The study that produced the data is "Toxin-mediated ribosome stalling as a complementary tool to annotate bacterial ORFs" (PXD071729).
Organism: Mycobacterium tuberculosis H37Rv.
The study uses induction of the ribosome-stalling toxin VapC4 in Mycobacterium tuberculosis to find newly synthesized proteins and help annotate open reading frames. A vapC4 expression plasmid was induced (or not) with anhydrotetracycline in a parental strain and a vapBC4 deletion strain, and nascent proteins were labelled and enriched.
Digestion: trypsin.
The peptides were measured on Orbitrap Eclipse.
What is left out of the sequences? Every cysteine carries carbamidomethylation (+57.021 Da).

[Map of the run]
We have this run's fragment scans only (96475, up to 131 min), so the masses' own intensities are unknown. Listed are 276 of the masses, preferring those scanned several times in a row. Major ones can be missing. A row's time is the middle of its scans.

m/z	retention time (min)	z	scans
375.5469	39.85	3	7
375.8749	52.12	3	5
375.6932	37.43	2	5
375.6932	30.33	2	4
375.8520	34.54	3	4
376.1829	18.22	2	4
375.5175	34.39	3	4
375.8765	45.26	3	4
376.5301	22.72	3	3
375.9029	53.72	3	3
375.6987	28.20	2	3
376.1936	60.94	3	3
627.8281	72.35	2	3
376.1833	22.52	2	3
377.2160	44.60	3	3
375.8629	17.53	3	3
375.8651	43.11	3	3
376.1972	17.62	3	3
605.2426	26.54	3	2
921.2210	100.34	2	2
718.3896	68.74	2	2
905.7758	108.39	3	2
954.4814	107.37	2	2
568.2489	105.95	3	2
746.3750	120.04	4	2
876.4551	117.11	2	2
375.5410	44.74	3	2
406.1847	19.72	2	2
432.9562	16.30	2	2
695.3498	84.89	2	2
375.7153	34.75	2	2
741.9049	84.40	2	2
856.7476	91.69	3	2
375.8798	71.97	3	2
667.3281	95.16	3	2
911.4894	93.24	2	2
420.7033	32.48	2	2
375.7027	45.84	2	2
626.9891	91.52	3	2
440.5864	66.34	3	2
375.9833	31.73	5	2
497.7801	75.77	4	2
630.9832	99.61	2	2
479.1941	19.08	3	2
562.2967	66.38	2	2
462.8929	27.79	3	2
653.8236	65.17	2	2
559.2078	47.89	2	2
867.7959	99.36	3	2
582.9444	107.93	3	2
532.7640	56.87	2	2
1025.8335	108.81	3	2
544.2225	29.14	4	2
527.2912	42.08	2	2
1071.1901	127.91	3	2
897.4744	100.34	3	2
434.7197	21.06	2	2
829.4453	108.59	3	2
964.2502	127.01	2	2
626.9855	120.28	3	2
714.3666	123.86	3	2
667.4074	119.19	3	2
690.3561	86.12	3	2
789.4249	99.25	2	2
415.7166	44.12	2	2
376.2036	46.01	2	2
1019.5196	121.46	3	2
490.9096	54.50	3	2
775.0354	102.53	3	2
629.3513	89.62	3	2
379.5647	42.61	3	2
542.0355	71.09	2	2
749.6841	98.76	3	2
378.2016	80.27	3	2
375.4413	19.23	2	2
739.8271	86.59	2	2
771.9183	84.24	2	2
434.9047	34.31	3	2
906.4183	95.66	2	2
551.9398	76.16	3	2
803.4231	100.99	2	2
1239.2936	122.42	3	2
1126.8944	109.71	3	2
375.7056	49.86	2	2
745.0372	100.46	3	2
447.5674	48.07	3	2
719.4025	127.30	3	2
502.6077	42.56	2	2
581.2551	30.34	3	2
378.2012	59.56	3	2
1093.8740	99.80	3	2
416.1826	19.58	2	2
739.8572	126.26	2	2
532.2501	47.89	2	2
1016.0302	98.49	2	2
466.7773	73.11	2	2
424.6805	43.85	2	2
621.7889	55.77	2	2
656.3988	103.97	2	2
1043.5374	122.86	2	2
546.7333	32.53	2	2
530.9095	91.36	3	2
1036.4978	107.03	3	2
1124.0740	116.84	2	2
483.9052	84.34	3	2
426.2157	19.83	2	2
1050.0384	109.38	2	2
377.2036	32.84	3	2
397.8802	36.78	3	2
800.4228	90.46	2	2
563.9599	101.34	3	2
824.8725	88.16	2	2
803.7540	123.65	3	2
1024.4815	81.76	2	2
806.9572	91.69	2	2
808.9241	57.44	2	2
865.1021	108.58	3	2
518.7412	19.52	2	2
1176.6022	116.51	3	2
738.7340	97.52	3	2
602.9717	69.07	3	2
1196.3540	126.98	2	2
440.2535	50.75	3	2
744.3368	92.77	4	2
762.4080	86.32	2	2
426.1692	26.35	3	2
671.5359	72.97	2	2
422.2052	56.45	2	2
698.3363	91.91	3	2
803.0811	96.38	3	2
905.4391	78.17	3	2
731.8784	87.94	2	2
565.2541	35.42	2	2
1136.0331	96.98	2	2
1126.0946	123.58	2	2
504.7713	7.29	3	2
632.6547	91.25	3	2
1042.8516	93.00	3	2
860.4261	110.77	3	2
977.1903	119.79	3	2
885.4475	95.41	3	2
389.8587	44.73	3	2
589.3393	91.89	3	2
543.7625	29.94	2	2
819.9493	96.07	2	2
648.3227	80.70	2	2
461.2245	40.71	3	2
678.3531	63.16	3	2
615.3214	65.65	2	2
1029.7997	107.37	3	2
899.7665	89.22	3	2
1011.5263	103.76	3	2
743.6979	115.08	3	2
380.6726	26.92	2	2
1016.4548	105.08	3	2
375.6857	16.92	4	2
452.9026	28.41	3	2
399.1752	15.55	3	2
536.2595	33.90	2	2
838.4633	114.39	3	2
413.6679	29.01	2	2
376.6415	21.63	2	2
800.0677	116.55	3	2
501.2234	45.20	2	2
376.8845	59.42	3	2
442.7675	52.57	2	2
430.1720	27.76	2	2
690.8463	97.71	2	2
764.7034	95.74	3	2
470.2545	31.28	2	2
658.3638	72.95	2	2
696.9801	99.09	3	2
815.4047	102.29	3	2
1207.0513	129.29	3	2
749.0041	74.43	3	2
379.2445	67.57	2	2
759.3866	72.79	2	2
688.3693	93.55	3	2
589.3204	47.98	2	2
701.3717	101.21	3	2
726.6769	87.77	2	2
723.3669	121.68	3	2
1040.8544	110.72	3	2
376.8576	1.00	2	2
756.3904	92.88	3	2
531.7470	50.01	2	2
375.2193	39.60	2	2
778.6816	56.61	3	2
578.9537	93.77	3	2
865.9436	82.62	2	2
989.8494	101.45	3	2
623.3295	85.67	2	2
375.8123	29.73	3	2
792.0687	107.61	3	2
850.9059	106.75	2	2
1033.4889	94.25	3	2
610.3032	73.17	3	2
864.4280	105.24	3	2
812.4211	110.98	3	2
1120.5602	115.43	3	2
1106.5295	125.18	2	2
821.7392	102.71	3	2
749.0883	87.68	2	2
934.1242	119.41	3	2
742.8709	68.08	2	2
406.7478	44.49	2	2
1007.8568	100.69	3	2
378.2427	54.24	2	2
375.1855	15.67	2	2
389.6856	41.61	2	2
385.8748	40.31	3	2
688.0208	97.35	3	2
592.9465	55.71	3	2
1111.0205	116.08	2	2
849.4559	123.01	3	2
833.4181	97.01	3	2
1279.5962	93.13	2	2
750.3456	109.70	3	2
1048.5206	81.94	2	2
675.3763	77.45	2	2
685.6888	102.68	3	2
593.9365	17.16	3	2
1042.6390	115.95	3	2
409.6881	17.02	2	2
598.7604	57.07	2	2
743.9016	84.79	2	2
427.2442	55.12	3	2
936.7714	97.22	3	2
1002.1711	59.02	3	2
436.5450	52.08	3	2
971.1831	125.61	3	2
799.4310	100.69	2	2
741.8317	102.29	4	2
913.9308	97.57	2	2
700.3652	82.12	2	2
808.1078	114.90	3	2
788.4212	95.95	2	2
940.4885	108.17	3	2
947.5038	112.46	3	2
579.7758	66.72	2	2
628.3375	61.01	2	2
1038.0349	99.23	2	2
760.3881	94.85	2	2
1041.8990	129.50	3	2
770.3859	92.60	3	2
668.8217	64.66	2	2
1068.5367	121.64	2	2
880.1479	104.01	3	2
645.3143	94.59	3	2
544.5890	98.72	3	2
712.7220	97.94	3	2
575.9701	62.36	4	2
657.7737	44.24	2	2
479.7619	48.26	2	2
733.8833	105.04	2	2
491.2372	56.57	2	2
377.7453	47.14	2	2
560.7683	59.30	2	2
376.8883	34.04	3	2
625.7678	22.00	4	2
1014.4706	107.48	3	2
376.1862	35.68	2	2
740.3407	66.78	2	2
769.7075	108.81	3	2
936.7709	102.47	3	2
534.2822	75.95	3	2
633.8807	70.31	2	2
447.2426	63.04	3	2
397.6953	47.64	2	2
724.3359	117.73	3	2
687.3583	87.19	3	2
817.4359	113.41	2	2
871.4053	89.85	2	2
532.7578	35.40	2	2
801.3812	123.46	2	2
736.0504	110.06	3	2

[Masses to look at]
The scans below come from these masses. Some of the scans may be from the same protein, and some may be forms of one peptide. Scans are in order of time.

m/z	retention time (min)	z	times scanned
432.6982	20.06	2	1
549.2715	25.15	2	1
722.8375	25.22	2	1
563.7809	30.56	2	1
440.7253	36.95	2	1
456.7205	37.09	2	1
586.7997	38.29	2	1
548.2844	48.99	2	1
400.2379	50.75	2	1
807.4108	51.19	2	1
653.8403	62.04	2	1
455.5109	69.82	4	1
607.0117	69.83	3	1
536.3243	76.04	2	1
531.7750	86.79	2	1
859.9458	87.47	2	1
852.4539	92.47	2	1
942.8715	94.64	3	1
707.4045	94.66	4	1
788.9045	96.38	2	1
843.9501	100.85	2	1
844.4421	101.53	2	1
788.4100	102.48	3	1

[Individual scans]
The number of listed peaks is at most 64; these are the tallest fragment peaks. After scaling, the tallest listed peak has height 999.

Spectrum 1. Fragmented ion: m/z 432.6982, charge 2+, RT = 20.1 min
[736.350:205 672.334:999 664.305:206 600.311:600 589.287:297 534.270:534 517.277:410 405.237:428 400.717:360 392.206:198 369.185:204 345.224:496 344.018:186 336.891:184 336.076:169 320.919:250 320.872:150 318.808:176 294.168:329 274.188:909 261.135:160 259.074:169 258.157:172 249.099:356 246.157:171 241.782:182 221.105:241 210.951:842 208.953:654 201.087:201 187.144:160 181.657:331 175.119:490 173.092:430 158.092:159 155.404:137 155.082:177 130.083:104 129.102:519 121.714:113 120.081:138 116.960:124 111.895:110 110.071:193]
Suggested sequence: AEM(+15.99)QDVR (near certain)
From: Possible acyltransferase (Rv3814c, O07809)
Ion assignments:
y1: 175.119
y2: 274.188
y4: 517.277
y5: 664.305
b2: 201.087
y1-NH3: 158.092
y5-CH4SO: 600.311
a2: 173.092

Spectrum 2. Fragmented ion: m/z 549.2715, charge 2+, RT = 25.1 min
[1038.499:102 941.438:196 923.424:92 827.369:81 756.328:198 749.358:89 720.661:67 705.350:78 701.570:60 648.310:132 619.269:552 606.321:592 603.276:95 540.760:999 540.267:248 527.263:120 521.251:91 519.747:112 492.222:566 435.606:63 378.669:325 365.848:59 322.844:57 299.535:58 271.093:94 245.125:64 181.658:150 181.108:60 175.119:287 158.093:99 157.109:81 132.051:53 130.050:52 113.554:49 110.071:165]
Suggested sequence: RGYDGVTSSR (near certain)
From: Possible acyltransferase (Rv3814c, O07809)
Ion assignments:
y1: 175.119
y6: 606.321
y9: 941.438
b4: 492.222
b6: 648.310
b7: 749.358
b9: 923.424
y1-H2O: 157.109
y1-NH3: 158.093
y2-NH3: 245.125
p-H2O²⁺: 540.267
p-NH3²⁺: 540.760

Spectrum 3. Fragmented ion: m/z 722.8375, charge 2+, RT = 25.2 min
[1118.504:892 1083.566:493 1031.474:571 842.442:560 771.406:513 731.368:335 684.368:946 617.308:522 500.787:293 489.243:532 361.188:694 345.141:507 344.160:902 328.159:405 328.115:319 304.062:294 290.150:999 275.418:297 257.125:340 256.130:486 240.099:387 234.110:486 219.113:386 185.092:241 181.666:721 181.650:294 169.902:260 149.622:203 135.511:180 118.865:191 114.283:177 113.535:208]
Suggested sequence: PSAASGQDSTEARPA (very likely)
From: Sec-independent protein translocase protein TatA (tatA, P9WGA1)
Ion assignments:
y7: 731.368
y10: 1031.474
y11: 1118.504
b2: 185.092
b3: 256.130

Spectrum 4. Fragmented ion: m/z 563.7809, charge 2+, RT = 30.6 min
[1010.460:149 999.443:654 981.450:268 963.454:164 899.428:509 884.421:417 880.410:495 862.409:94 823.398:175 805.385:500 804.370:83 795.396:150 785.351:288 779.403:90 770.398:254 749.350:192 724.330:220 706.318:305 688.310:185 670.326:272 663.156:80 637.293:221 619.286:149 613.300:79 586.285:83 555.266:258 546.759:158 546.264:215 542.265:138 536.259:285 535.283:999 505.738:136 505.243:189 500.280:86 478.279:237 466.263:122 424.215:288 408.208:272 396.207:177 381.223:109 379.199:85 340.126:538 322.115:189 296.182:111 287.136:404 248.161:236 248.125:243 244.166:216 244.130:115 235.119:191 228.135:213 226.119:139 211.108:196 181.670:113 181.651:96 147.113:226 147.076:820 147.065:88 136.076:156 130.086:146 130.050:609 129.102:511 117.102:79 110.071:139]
Suggested sequence: VQEEYPHPK (near certain)
From: Possible acyltransferase (Rv3814c, O07809)
Ion assignments:
y1: 147.113
y2: 244.166
y3: 381.223
y4: 478.279
y7: 899.428
b2: 228.135
y1-H2O: 129.102
y1-NH3: 130.086
y8-NH3: 1010.460
y8-H2O²⁺: 505.243
y8-NH3²⁺: 505.738
b2-NH3: 211.108
p-NH3²⁺: 555.266
imm H: 110.071
imm Y: 136.076
Probably co-isolated: SDHPVTSVGTQ, charge 2, m/z 564.27; its peaks: y1 147.076, y2 248.125, b3 340.126, b6 637.293, b7 724.330, b8 823.398

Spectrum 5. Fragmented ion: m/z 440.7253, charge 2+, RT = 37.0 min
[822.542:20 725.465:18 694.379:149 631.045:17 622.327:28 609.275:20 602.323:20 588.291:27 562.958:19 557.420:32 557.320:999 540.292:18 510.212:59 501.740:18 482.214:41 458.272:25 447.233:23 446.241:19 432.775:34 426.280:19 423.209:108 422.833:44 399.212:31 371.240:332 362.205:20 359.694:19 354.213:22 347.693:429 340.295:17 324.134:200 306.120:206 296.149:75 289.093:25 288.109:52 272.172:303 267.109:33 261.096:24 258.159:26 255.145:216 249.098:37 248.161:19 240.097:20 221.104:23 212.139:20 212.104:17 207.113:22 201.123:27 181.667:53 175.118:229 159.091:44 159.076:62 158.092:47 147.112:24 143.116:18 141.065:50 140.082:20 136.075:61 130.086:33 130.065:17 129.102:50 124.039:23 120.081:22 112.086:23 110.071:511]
Suggested sequence: GEHWVPR (near certain)
From: Possible acyltransferase (Rv3814c, O07809)
Ion assignments:
y1: 175.118
y2: 272.172
y3: 371.240
y4: 557.320
y5: 694.379
y5²⁺: 347.693
b3: 324.134
b4: 510.212
b5: 609.275
y1-NH3: 158.092
y2-NH3: 255.145
y3-NH3: 354.213
y4-NH3: 540.292
b3-H2O: 306.120
a2: 159.076
a4: 482.214
EH-H2O internal: 249.098
EH internal: 267.109
imm H: 110.071
imm R-NH3: 112.086
imm W: 159.091

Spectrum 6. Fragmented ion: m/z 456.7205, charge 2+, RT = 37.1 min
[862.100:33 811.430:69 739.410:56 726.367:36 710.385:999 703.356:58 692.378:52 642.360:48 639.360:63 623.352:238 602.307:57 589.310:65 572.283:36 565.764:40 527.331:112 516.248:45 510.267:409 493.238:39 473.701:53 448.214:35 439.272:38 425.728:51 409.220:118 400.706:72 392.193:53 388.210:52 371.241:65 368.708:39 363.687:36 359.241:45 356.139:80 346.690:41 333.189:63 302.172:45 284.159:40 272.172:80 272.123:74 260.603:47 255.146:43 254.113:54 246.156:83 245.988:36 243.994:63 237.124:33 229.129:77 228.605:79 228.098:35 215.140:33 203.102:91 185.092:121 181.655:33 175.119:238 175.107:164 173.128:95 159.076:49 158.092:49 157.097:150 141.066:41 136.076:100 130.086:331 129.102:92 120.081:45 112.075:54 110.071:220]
Compared with scan 5, the neutral mass is about 31.99 Da heavier. The peaks in common include that scan's y1, y2 and y3. Shifted by that mass, divided by the ion's charge: that scan's y4 to 589.310, y5 to 726.367, y5²⁺ to 363.687.
Suggested sequence: GEHW(+31.99)VPR (likely)
From: Possible acyltransferase (Rv3814c, O07809), if the peptide is right
Ion assignments:
y1: 175.119
y2: 272.172
y3: 371.241
y4: 589.310
y5: 726.367
y5²⁺: 363.687
y1-NH3: 158.092
y2-NH3: 255.146
y4-NH3: 572.283
a2: 159.076
imm H: 110.071

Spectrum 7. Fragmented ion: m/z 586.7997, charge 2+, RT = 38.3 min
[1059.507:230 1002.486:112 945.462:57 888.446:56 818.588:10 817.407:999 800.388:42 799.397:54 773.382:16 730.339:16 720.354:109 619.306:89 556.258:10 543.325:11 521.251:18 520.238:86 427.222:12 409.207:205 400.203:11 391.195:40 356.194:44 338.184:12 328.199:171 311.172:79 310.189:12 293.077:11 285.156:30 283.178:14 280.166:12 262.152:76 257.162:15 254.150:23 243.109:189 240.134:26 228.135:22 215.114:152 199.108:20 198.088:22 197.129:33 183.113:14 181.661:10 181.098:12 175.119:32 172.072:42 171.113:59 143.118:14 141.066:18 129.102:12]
Suggested sequence: LGGGAPTVEESR (near certain)
From: Possible acyltransferase (Rv3814c, O07809)
Ion assignments:
y1: 175.119
y2: 262.152
y3: 391.195
y4: 520.238
y5: 619.306
y6: 720.354
y7: 817.407
y7²⁺: 409.207
y8: 888.446
y9: 945.462
y10: 1002.486
y11: 1059.507
b2: 171.113
b3: 228.135
b4: 285.156
b5: 356.194
y7-H2O: 799.397
y7-NH3: 800.388
y7-H2O²⁺: 400.203
y11-H2O²⁺: 521.251
b5-H2O: 338.184
a2: 143.118
a4: 257.162
a5: 328.199
GGG internal: 172.072
PT-H2O internal: 181.098
PT internal: 199.108
GGGA internal: 243.109
PTVE internal: 427.222

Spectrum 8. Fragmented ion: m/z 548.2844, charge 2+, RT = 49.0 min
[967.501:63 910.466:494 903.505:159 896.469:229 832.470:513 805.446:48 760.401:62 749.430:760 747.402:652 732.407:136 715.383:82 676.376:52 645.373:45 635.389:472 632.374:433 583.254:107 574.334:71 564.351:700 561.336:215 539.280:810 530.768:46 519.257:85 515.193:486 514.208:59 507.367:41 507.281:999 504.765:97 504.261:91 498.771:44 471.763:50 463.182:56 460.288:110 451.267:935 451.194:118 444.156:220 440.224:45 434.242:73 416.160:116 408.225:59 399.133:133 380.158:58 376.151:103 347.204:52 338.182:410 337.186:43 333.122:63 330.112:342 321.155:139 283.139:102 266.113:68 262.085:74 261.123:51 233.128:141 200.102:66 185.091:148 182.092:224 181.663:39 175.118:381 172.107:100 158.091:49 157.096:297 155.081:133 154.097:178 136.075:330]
Suggested sequence: QAM(+15.99)NAILYR (near certain)
From: Possible acyltransferase (Rv3814c, O07809)
Ion assignments:
y1: 175.118
y2: 338.182
y3: 451.267
y4: 564.351
y5: 635.389
y6: 749.430
y7: 896.469
y8: 967.501
b2: 200.102
y1-NH3: 158.091
y2-NH3: 321.155
y3-NH3: 434.242
y6-NH3: 732.407
y7-CH4SO: 832.470
y7-NH3²⁺: 440.224
y8-CH4SO: 903.505
b2-H2O: 182.092
b3-CH4SO: 283.139
b3-NH3: 330.112
b4-NH3: 444.156
b5-H2O: 514.208
b5-NH3: 515.193
a2: 172.107
p-H2O²⁺: 539.280
M(+15.99)N internal: 262.085
AM(+15.99)N internal: 333.122
imm Y: 136.075
Probably co-isolated: SPYDATLTAR, charge 2, m/z 547.78; its peaks: b2 185.091, y3 347.204, y4 460.288, b4 463.182, y5 561.336, y6 632.374, y7 747.402, y8 910.466

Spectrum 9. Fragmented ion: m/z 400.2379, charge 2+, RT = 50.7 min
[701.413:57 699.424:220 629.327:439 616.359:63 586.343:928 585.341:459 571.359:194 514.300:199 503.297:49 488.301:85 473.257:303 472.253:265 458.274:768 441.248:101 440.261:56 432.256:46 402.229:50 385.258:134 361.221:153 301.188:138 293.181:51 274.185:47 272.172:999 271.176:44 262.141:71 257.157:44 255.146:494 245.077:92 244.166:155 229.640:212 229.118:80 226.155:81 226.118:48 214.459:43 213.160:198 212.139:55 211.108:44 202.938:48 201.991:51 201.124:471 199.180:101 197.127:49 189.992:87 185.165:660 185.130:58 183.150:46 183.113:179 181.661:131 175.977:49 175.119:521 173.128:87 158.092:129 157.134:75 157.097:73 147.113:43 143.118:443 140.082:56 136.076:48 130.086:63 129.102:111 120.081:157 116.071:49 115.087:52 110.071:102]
Suggested sequence: EVLPSVR (near certain)
From: Peptidase M20 dimerisation domain-containing protein (Rv2522c, I6X4J0)
Ion assignments:
y1: 175.119
y2: 274.185
y3: 361.221
y4: 458.274
y4²⁺: 229.640
y5: 571.359
b2: 229.118
y1-NH3: 158.092
y4-H2O: 440.261
y4-NH3: 441.248
b2-H2O: 211.108
a2: 201.124

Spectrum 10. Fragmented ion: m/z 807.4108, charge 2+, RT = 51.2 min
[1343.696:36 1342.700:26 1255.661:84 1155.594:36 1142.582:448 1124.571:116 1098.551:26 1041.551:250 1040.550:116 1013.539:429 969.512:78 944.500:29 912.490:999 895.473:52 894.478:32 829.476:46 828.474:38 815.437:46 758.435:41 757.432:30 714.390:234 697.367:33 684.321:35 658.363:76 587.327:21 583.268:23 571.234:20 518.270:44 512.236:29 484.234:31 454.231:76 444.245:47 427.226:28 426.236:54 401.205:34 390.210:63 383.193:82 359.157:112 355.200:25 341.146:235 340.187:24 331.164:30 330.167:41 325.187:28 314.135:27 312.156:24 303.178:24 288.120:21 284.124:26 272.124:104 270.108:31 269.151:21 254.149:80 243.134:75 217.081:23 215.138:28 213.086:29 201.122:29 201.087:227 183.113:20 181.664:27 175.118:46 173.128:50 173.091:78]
Suggested sequence: AEASIETPTPVQSQR (near certain)
From: Sec-independent protein translocase protein TatA (tatA, P9WGA1)
Ion assignments:
y1: 175.118
y2: 303.178
y3: 390.210
y4: 518.270
y6: 714.390
y7: 815.437
y8: 912.490
y9: 1013.539
y10: 1142.582
y11: 1255.661
y12: 1342.700
b2: 201.087
b3: 272.124
b4: 359.157
y6-NH3: 697.367
y8-H2O: 894.478
y10-H2O: 1124.571
b4-H2O: 341.146
b5-H2O: 454.231
b6-H2O: 583.268
b7-H2O: 684.321
a2: 173.091
a4: 331.164
SI-CO internal: 173.128
SI-H2O internal: 183.113
SI internal: 201.122
EAS-H2O internal: 270.108
EAS internal: 288.120
PVQ internal: 325.187
EASI internal: 401.205
TPVQ internal: 426.236
y12 iso1: 1343.696
Probably co-isolated: IESENPDAVANVQAR, charge 2, m/z 806.90; its peaks: b2 243.134, b3 330.167, y5 587.327, y6 658.363, y7 757.432, y8 828.474, y10 1040.550

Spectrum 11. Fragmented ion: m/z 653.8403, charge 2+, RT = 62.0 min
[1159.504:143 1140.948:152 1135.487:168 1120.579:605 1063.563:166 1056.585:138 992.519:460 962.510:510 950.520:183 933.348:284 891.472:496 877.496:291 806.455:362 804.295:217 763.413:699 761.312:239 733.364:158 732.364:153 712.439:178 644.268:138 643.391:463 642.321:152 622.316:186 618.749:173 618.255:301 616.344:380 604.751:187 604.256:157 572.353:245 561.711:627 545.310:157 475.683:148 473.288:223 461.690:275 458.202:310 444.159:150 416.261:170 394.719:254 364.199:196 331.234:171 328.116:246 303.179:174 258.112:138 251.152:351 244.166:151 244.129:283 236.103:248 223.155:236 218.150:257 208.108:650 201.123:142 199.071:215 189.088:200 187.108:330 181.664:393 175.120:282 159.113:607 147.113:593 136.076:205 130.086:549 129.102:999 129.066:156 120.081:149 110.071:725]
Suggested sequence: SVGADAYAVAVQR (near certain)
From: Possible acyltransferase (Rv3814c, O07809)
Ion assignments:
y1: 175.120
y2: 303.179
y4: 473.288
y5: 572.353
y6: 643.391
y7: 806.455
y8: 877.496
y9: 992.519
y10: 1063.563
y11: 1120.579
b2: 187.108
b3: 244.129
a2: 159.113
imm Y: 136.076
Probably co-isolated: DTEAQFAELQR, charge 2, m/z 654.32; its peaks: y3 416.261, y5 616.344, y6 763.413, y7 891.472, y8 962.510

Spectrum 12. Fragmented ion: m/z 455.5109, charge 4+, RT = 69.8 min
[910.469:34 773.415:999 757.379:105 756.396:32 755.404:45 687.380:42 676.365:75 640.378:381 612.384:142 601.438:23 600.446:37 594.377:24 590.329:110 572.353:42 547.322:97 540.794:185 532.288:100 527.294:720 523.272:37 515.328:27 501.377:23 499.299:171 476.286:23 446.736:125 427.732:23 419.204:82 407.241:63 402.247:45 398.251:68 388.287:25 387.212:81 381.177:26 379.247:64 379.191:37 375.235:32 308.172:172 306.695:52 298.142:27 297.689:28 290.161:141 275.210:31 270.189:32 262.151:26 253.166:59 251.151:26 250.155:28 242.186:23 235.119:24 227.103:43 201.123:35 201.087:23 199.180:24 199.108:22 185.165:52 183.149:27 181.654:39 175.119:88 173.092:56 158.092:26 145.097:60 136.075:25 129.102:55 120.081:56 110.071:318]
Suggested sequence: LRAGELVGLHPEATISR (near certain)
From: Possible acyltransferase (Rv3814c, O07809)
Ion assignments:
y1: 175.119
y2: 262.151
y3: 375.235
y4: 476.286
y5: 547.322
y6: 676.365
y7: 773.415
y7²⁺: 387.212
y8: 910.469
y10²⁺: 540.794
y11²⁺: 590.329
b2: 270.189
b4: 398.251
b5: 527.294
b6: 640.378
y1-NH3: 158.092
y7-H2O: 755.404
y7-NH3: 756.396
y8-H2O²⁺: 446.736
b2-NH3: 253.166
a5: 499.299
a6: 612.384
AT-CO internal: 145.097
AT internal: 173.092
PE-CO internal: 199.108
EA internal: 201.087
IS internal: 201.123
PE internal: 227.103
HP internal: 235.119
LH internal: 251.151
PEA internal: 298.142
GLH internal: 308.172
VGLH internal: 407.241
imm H: 110.071

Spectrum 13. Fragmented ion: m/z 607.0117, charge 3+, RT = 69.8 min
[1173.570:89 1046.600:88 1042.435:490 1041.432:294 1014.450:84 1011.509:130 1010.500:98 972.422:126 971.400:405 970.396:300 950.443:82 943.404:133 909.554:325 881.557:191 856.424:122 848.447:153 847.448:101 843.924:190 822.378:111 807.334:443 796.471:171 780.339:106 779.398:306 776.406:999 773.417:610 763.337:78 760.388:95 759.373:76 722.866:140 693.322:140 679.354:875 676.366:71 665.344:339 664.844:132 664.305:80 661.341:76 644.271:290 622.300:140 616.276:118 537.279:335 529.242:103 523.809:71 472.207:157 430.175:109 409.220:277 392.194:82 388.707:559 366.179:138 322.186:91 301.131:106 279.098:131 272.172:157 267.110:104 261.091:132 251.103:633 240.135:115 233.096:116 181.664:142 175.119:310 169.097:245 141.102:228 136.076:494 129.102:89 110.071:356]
The same neutral mass as scan 12, at another charge and at about the same time. Recurring here: scan 12's y1, y6 and y7.
Suggested sequence: LRAGELVGLHPEATISR (very likely)
From: Possible acyltransferase (Rv3814c, O07809)
Ion assignments:
y1: 175.119
y6: 676.366
y7: 773.417
b8: 796.471
b9: 909.554
b10: 1046.600
b10²⁺: 523.809
a9: 881.557
imm H: 110.071
Probably co-isolated: DYVEHYYAPAAQSFR, charge 3, m/z 606.28; its peaks: b2 279.098, y2 322.186, y3 409.220, y4 537.279, b5 644.271, y6 679.354, y7 776.406, b6 807.334, y8 847.448, b7 970.396, b8 1041.432, y10 1173.570

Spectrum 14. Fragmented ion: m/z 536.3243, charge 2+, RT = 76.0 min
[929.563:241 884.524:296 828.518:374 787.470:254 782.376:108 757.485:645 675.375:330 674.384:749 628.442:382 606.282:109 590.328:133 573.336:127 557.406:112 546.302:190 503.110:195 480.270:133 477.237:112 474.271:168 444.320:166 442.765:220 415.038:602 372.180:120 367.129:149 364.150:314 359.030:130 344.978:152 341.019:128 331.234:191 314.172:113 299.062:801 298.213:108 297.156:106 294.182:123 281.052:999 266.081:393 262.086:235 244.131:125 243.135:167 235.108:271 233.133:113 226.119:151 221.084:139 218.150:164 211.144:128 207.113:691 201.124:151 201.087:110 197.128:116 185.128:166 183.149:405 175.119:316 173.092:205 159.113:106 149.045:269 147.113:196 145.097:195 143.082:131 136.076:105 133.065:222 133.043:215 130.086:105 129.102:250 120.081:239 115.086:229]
Suggested sequence: AATAEALLLAK (near certain)
From: Peptidase M20 dimerisation domain-containing protein (Rv2522c, I6X4J0)
Ion assignments:
y1: 147.113
y2: 218.150
y3: 331.234
y4: 444.320
y5: 557.406
y6: 628.442
y7: 757.485
y8: 828.518
y9: 929.563
b2: 143.082
b3: 244.131
y1-H2O: 129.102
y1-NH3: 130.086
y2-NH3: 201.124
b3-H2O: 226.119
b4-H2O: 297.156
a2: 115.086
ALL internal: 298.213
EAL internal: 314.172
Probably co-isolated: VSPITVLGER, charge 2, m/z 535.81; its peaks: y1 175.119, y4 474.271, y5 573.336, y6 674.384, y7 787.470, y8 884.524

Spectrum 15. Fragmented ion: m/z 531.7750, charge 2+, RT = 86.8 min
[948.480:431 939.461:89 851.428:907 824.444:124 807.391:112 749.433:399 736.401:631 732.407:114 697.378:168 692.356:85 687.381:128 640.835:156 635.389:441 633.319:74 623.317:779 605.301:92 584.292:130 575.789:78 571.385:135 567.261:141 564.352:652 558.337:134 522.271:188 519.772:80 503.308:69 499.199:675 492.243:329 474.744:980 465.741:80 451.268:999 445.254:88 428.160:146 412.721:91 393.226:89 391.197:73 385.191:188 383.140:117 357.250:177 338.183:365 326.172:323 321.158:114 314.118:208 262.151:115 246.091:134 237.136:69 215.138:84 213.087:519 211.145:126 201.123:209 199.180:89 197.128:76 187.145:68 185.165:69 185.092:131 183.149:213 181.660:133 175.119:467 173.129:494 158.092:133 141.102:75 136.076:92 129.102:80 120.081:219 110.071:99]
Against scan 8, the neutral mass is about 33.02 Da lighter. The peaks in common include that scan's y1, y2, y3, y4, y5 and y6.
Suggested sequence: (-17.03)-QAMNAILYR (near certain)
From: Possible acyltransferase (Rv3814c, O07809)
Ion assignments:
y1: 175.119
y2: 338.183
y3: 451.268
y4: 564.352
y5: 635.389
y6: 749.433
b3: 314.118
b4: 428.160
b5: 499.199
y1-NH3: 158.092
y2-NH3: 321.158
y6-NH3: 732.407
imm Y: 136.076
Probably co-isolated: LPDITEFAR, charge 2, m/z 531.29; its peaks: b2 211.145, b3 326.172, y3 393.226, y4 522.271, y5 623.317, y6 736.401, y7 851.428, y8 948.480

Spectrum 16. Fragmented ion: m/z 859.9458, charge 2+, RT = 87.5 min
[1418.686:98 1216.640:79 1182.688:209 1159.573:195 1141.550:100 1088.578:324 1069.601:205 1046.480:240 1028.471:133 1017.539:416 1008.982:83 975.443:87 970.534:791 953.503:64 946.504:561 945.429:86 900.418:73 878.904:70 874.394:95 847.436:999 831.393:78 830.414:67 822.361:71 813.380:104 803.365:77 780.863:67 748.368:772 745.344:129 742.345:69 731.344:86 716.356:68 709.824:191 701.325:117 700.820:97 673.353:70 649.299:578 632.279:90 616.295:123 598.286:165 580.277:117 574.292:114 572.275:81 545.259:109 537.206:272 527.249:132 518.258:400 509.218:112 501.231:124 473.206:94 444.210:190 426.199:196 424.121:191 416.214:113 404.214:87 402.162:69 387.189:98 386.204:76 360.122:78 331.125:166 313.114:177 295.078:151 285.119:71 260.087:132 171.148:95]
Suggested sequence: M(+15.99)M(+15.99)EILVPSIVAANGNK (near certain)
From: Possible acyltransferase (Rv3814c, O07809)
Ion assignments:
y6: 574.292
y10: 970.534
y11: 1069.601
y12: 1182.688
b2: 295.078
b3: 424.121
b4: 537.206
b11: 1216.640
y10-NH3: 953.503
b3-CH4SO: 360.122
b4-CH4SO: 473.206
b5-H2O: 632.279
b6-H2O: 731.344
Probably co-isolated: GDGTITAGSASQISDGAAAVVVMNQEK, charge 3, m/z 859.75; its peaks: b4 331.125, y3 404.214, b5 444.210, y4 518.258, b6 545.259, b7 616.295, y5 649.299, y6 748.368, y7 847.436, y8 946.504, y9 1017.539, b12 1046.480, y10 1088.578

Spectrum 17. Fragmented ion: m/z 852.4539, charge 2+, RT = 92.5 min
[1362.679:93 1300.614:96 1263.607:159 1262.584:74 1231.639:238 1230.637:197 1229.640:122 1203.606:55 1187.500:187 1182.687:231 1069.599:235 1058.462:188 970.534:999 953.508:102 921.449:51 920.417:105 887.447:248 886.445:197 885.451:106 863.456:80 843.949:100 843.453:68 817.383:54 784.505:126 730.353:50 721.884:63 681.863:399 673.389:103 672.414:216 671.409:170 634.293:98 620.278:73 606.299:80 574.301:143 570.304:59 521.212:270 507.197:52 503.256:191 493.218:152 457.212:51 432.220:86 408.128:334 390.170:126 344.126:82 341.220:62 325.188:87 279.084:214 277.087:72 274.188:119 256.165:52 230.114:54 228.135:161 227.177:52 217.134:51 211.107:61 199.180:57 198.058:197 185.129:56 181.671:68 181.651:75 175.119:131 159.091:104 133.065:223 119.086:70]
Suggested sequence: M(+15.99)MEILVPSIVAANGNK at M+1 (toss-up); MM(+15.99)EILVPSIVAANGNK at M+1 (toss-up)
The site of the modification is ambiguous.
From: Possible acyltransferase (Rv3814c, O07809)
Ion assignments for the first candidate:
y4: 432.220
y5: 503.256
y6: 574.301
y10: 970.534
y11: 1069.599
y12: 1182.687
b2: 279.084
b3: 408.128
b4: 521.212
b5: 634.293
y10-NH3: 953.508
b3-CH4SO: 344.126
b4-CH4SO: 457.212
a4: 493.218
a5: 606.299

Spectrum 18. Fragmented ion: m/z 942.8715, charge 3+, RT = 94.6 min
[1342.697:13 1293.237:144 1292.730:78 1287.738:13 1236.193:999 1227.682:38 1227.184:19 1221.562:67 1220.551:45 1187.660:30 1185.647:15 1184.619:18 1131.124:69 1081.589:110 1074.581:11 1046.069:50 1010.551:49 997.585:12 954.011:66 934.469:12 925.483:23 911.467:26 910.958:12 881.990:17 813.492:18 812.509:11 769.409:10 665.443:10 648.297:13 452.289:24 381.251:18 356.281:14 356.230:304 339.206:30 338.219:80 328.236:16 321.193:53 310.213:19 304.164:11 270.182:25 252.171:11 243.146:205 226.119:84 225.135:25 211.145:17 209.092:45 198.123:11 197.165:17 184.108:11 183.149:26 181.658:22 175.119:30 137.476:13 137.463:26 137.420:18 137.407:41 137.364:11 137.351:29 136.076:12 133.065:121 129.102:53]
Suggested sequence: NKIPIVAAIGSPVRPEGNAEQLNAVLR (near certain)
From: Possible acyltransferase (Rv3814c, O07809)
Ion assignments:
y1: 175.119
y7: 813.492
y16²⁺: 881.990
y18²⁺: 954.011
y19²⁺: 1010.551
y20²⁺: 1046.069
y21²⁺: 1081.589
y22²⁺: 1131.124
y23²⁺: 1187.660
y24²⁺: 1236.193
y25²⁺: 1292.730
b2: 243.146
b3: 356.230
b6: 665.443
y24-H2O²⁺: 1227.184
y24-NH3²⁺: 1227.682
b2-H2O: 225.135
b2-NH3: 226.119
b3-H2O: 338.219
b3-NH3: 339.206
b9-NH3²⁺: 452.289
a3: 328.236
IP-CO internal: 183.149
IP internal: 211.145
PIV internal: 310.213
PIVA internal: 381.251
y25²⁺ iso1: 1293.237

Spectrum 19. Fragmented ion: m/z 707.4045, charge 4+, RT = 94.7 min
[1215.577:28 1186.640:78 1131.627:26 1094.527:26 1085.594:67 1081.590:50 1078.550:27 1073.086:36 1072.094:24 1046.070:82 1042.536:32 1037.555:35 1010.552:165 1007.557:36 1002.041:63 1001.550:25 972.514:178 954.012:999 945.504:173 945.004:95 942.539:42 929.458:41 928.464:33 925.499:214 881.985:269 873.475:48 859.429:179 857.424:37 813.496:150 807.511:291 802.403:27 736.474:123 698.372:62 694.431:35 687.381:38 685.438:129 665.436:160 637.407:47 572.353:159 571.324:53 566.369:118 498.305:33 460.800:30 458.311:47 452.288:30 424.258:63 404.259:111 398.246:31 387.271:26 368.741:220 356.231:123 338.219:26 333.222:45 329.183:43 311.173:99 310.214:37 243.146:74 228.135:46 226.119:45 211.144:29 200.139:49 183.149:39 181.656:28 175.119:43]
The same neutral mass as scan 18, in a different charge state and at about the same time. The peaks in common include that scan's b6, y1, y7, y16²⁺, y18²⁺, y19²⁺, y20²⁺ and y21²⁺.
Suggested sequence: NKIPIVAAIGSPVRPEGNAEQLNAVLR (near certain)
From: Possible acyltransferase (Rv3814c, O07809)
Ion assignments:
y1: 175.119
y3: 387.271
y4: 458.311
y5: 572.353
y6: 685.438
y7: 813.496
y8: 942.539
y16²⁺: 881.985
y17²⁺: 925.499
y18²⁺: 954.012
y19²⁺: 1010.552
y20²⁺: 1046.070
y21²⁺: 1081.590
b2: 243.146
b3: 356.231
b5: 566.369
b6: 665.436
b6²⁺: 333.222
b7: 736.474
b7²⁺: 368.741
b8: 807.511
b8²⁺: 404.259
b9²⁺: 460.800
b20²⁺: 1007.557
y16-NH3²⁺: 873.475
y18-H2O²⁺: 945.004
y18-NH3²⁺: 945.504
y19-H2O²⁺: 1001.550
y19-NH3²⁺: 1002.041
y20-NH3²⁺: 1037.555
y21-NH3²⁺: 1073.086
b2-NH3: 226.119
b3-H2O: 338.219
b9-NH3²⁺: 452.288
IP-CO internal: 183.149
IP internal: 211.144
PIV internal: 310.214
Probably co-isolated: NLTIIGDAIDNVR, charge 2, m/z 707.39; its peaks: b2 228.135, b3 329.183, y6 687.381, y7 802.403, y8 859.429, y9 972.514, y10 1085.594, y11 1186.640

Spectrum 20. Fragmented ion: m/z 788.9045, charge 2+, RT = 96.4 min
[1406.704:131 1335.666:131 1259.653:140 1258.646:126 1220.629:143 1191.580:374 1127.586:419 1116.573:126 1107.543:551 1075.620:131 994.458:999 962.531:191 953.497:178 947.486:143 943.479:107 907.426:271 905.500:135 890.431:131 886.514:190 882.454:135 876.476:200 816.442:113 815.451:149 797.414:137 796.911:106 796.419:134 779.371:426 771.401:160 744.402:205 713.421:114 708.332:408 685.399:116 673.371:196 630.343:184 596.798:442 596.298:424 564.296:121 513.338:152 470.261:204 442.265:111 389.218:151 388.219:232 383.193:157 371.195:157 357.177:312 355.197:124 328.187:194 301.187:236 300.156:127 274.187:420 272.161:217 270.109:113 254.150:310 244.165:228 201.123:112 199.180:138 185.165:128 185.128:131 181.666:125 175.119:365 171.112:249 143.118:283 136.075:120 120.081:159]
Suggested sequence: AVADLLSQAGFDDVR (near certain)
From: Peptidase M20 dimerisation domain-containing protein (Rv2522c, I6X4J0)
Ion assignments:
y1: 175.119
y2: 274.187
y3: 389.218
y6: 708.332
y7: 779.371
y8: 907.426
y9: 994.458
y10: 1107.543
y11: 1220.629
y12: 1335.666
y13: 1406.704
b2: 171.112
b4: 357.177
b5: 470.261
a2: 143.118
a5: 442.265
ADL internal: 300.156
imm F: 120.081

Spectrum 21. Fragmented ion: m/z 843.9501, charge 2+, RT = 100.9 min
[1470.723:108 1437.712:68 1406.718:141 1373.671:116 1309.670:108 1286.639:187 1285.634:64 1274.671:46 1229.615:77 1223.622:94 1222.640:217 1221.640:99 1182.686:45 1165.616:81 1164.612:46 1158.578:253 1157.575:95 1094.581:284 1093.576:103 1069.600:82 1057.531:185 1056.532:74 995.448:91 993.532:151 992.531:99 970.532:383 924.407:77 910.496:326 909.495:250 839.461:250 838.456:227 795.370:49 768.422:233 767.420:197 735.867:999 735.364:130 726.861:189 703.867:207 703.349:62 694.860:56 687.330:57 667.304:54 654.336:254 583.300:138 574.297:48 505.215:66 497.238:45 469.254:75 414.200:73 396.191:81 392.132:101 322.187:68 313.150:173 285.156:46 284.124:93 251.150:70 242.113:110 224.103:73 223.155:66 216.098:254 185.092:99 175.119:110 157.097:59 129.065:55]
Compared with scan 16, the neutral mass is about 31.99 Da lighter. The peaks in common include that scan's y6, y10, y11 and y12. Moved by the same mass: that scan's b3 to 392.132, b4 to 505.215.
Suggested sequence: MMEILVPSIVAANGNK (very likely)
From: Possible acyltransferase (Rv3814c, O07809)
Ion assignments:
y6: 574.297
y10: 970.532
y11: 1069.600
y12: 1182.686
b3: 392.132
b4: 505.215
Probably co-isolated: TNPSGATM(+15.99)AALANFFR, charge 2, m/z 842.91; its peaks: y1 175.119, b2 216.098, b3 313.150, y2 322.187, y3 469.254, y4 583.300, y5 654.336, y6 767.420, y7 838.456, y8 909.495, y9 1056.532, y10 1157.575, y12 1285.634

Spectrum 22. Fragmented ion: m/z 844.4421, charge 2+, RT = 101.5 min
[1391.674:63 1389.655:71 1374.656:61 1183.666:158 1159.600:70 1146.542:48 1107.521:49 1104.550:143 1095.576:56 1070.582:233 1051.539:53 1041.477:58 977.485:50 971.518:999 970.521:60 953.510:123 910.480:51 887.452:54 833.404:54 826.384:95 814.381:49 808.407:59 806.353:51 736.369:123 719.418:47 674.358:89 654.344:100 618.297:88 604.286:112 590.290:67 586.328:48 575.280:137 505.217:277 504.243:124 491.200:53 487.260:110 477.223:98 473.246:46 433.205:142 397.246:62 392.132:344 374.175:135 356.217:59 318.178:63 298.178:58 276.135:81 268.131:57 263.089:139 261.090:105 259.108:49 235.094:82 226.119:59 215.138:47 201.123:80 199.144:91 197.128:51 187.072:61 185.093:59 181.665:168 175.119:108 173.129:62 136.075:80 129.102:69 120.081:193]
Against scan 21, the neutral mass is about 0.98 Da heavier. Shared peaks include that scan's b3 and b4. Moved by the same mass: scan 21's y6 to 575.280, y10 to 971.518, y11 to 1070.582, y12 to 1183.666.
Suggested sequence: MMEILVPSIVAAN(+0.98)GNK (near certain)
From: Possible acyltransferase (Rv3814c, O07809)
Ion assignments:
y3: 318.178
y4: 433.205
y5: 504.243
y6: 575.280
y10: 971.518
y11: 1070.582
y12: 1183.666
b2: 263.089
b3: 392.132
b4: 505.217
b5: 618.297
y1-H2O: 129.102
y10-H2O: 953.510
a2: 235.094
a4: 477.223
SI-CO internal: 173.129
PS internal: 185.093
AN(+0.98) internal: 187.072
VP internal: 197.128
SI internal: 201.123
ME internal: 261.090
PSI internal: 298.178
EIL internal: 356.217
MEI internal: 374.175
LVPS internal: 397.246
MEIL internal: 487.260

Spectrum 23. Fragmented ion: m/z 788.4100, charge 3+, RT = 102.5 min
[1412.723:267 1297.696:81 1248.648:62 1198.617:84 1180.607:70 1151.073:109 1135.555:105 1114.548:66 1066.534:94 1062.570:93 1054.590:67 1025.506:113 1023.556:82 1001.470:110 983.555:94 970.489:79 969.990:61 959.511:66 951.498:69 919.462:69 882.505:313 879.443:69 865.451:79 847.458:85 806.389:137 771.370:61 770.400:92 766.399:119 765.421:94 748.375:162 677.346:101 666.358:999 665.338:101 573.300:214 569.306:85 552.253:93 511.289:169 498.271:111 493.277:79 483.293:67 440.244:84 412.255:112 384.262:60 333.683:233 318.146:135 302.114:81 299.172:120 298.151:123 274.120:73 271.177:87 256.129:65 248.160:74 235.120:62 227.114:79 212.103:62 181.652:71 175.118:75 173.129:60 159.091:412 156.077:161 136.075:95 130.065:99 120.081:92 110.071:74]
Suggested sequence: GGALIALNHTSYVDWVPASIAAH (near certain)
From: Possible acyltransferase (Rv3814c, O07809)
Ion assignments:
y1: 156.077
y2: 227.114
y3: 298.151
y5: 498.271
y6: 569.306
y7: 666.358
y7²⁺: 333.683
y8: 765.421
y9: 951.498
y10: 1066.534
b4: 299.172
b5: 412.255
b6: 483.293
b12: 1198.617
b13: 1297.696
b14: 1412.723
b12-H2O: 1180.607
a4: 271.177
a5: 384.262
PAS internal: 256.129
DW-CO internal: 274.120
DW internal: 302.114
PASIAA internal: 511.289
imm H: 110.071
imm Y: 136.075
imm W: 159.091

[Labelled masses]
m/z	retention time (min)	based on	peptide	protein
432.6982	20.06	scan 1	AEM(+15.99)QDVR	Possible acyltransferase (O07809)
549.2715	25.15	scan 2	RGYDGVTSSR	Possible acyltransferase (O07809)
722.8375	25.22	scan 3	PSAASGQDSTEARPA	tatA
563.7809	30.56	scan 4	VQEEYPHPK	Possible acyltransferase (O07809)
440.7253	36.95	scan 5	GEHWVPR	Possible acyltransferase (O07809)
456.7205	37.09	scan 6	GEHW(+31.99)VPR (uncertain)	Possible acyltransferase (O07809), if the peptide is right
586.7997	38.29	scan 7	LGGGAPTVEESR	Possible acyltransferase (O07809)
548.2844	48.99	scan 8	QAM(+15.99)NAILYR	Possible acyltransferase (O07809)
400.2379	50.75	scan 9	EVLPSVR	Peptidase M20 dimerisation domain-containing protein (I6X4J0)
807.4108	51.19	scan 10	AEASIETPTPVQSQR	tatA
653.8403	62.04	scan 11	SVGADAYAVAVQR	Possible acyltransferase (O07809)
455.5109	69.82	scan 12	LRAGELVGLHPEATISR	Possible acyltransferase (O07809)
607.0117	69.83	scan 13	LRAGELVGLHPEATISR	Possible acyltransferase (O07809)
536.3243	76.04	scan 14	AATAEALLLAK	Peptidase M20 dimerisation domain-containing protein (I6X4J0)
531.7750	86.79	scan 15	(-17.03)-QAMNAILYR	Possible acyltransferase (O07809)
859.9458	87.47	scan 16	M(+15.99)M(+15.99)EILVPSIVAANGNK	Possible acyltransferase (O07809)
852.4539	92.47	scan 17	M(+15.99)MEILVPSIVAANGNK at M+1 (site uncertain)	Possible acyltransferase (O07809)
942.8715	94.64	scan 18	NKIPIVAAIGSPVRPEGNAEQLNAVLR	Possible acyltransferase (O07809)
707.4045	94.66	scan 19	NKIPIVAAIGSPVRPEGNAEQLNAVLR	Possible acyltransferase (O07809)
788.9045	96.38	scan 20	AVADLLSQAGFDDVR	Peptidase M20 dimerisation domain-containing protein (I6X4J0)
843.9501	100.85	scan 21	MMEILVPSIVAANGNK	Possible acyltransferase (O07809)
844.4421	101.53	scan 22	MMEILVPSIVAAN(+0.98)GNK	Possible acyltransferase (O07809)
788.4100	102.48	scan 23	GGALIALNHTSYVDWVPASIAAH	Possible acyltransferase (O07809)

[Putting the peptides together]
- Scans 1, 2, 4, 5, 7, 8, 11, 12, 13, 15, 16, 17, 18, 19, 21, 22 and 23: 11 peptides of Possible acyltransferase (Rv3814c, O07809). These scans cover residues 8-23, 36-58, 70-76, 93-122, 167-218, 220-231 and 245-254 of its 261 residues. Scan 6 may belong here too.
- Scans 3 and 10: 2 peptides of Sec-independent protein translocase protein TatA (tatA, P9WGA1). These scans cover residues 52-66 and 69-83 of its 83 residues.
- Scans 9, 14 and 20: 3 peptides of Peptidase M20 dimerisation domain-containing protein (Rv2522c, I6X4J0). These scans cover residues 30-36, 64-78 and 449-459 of its 470 residues.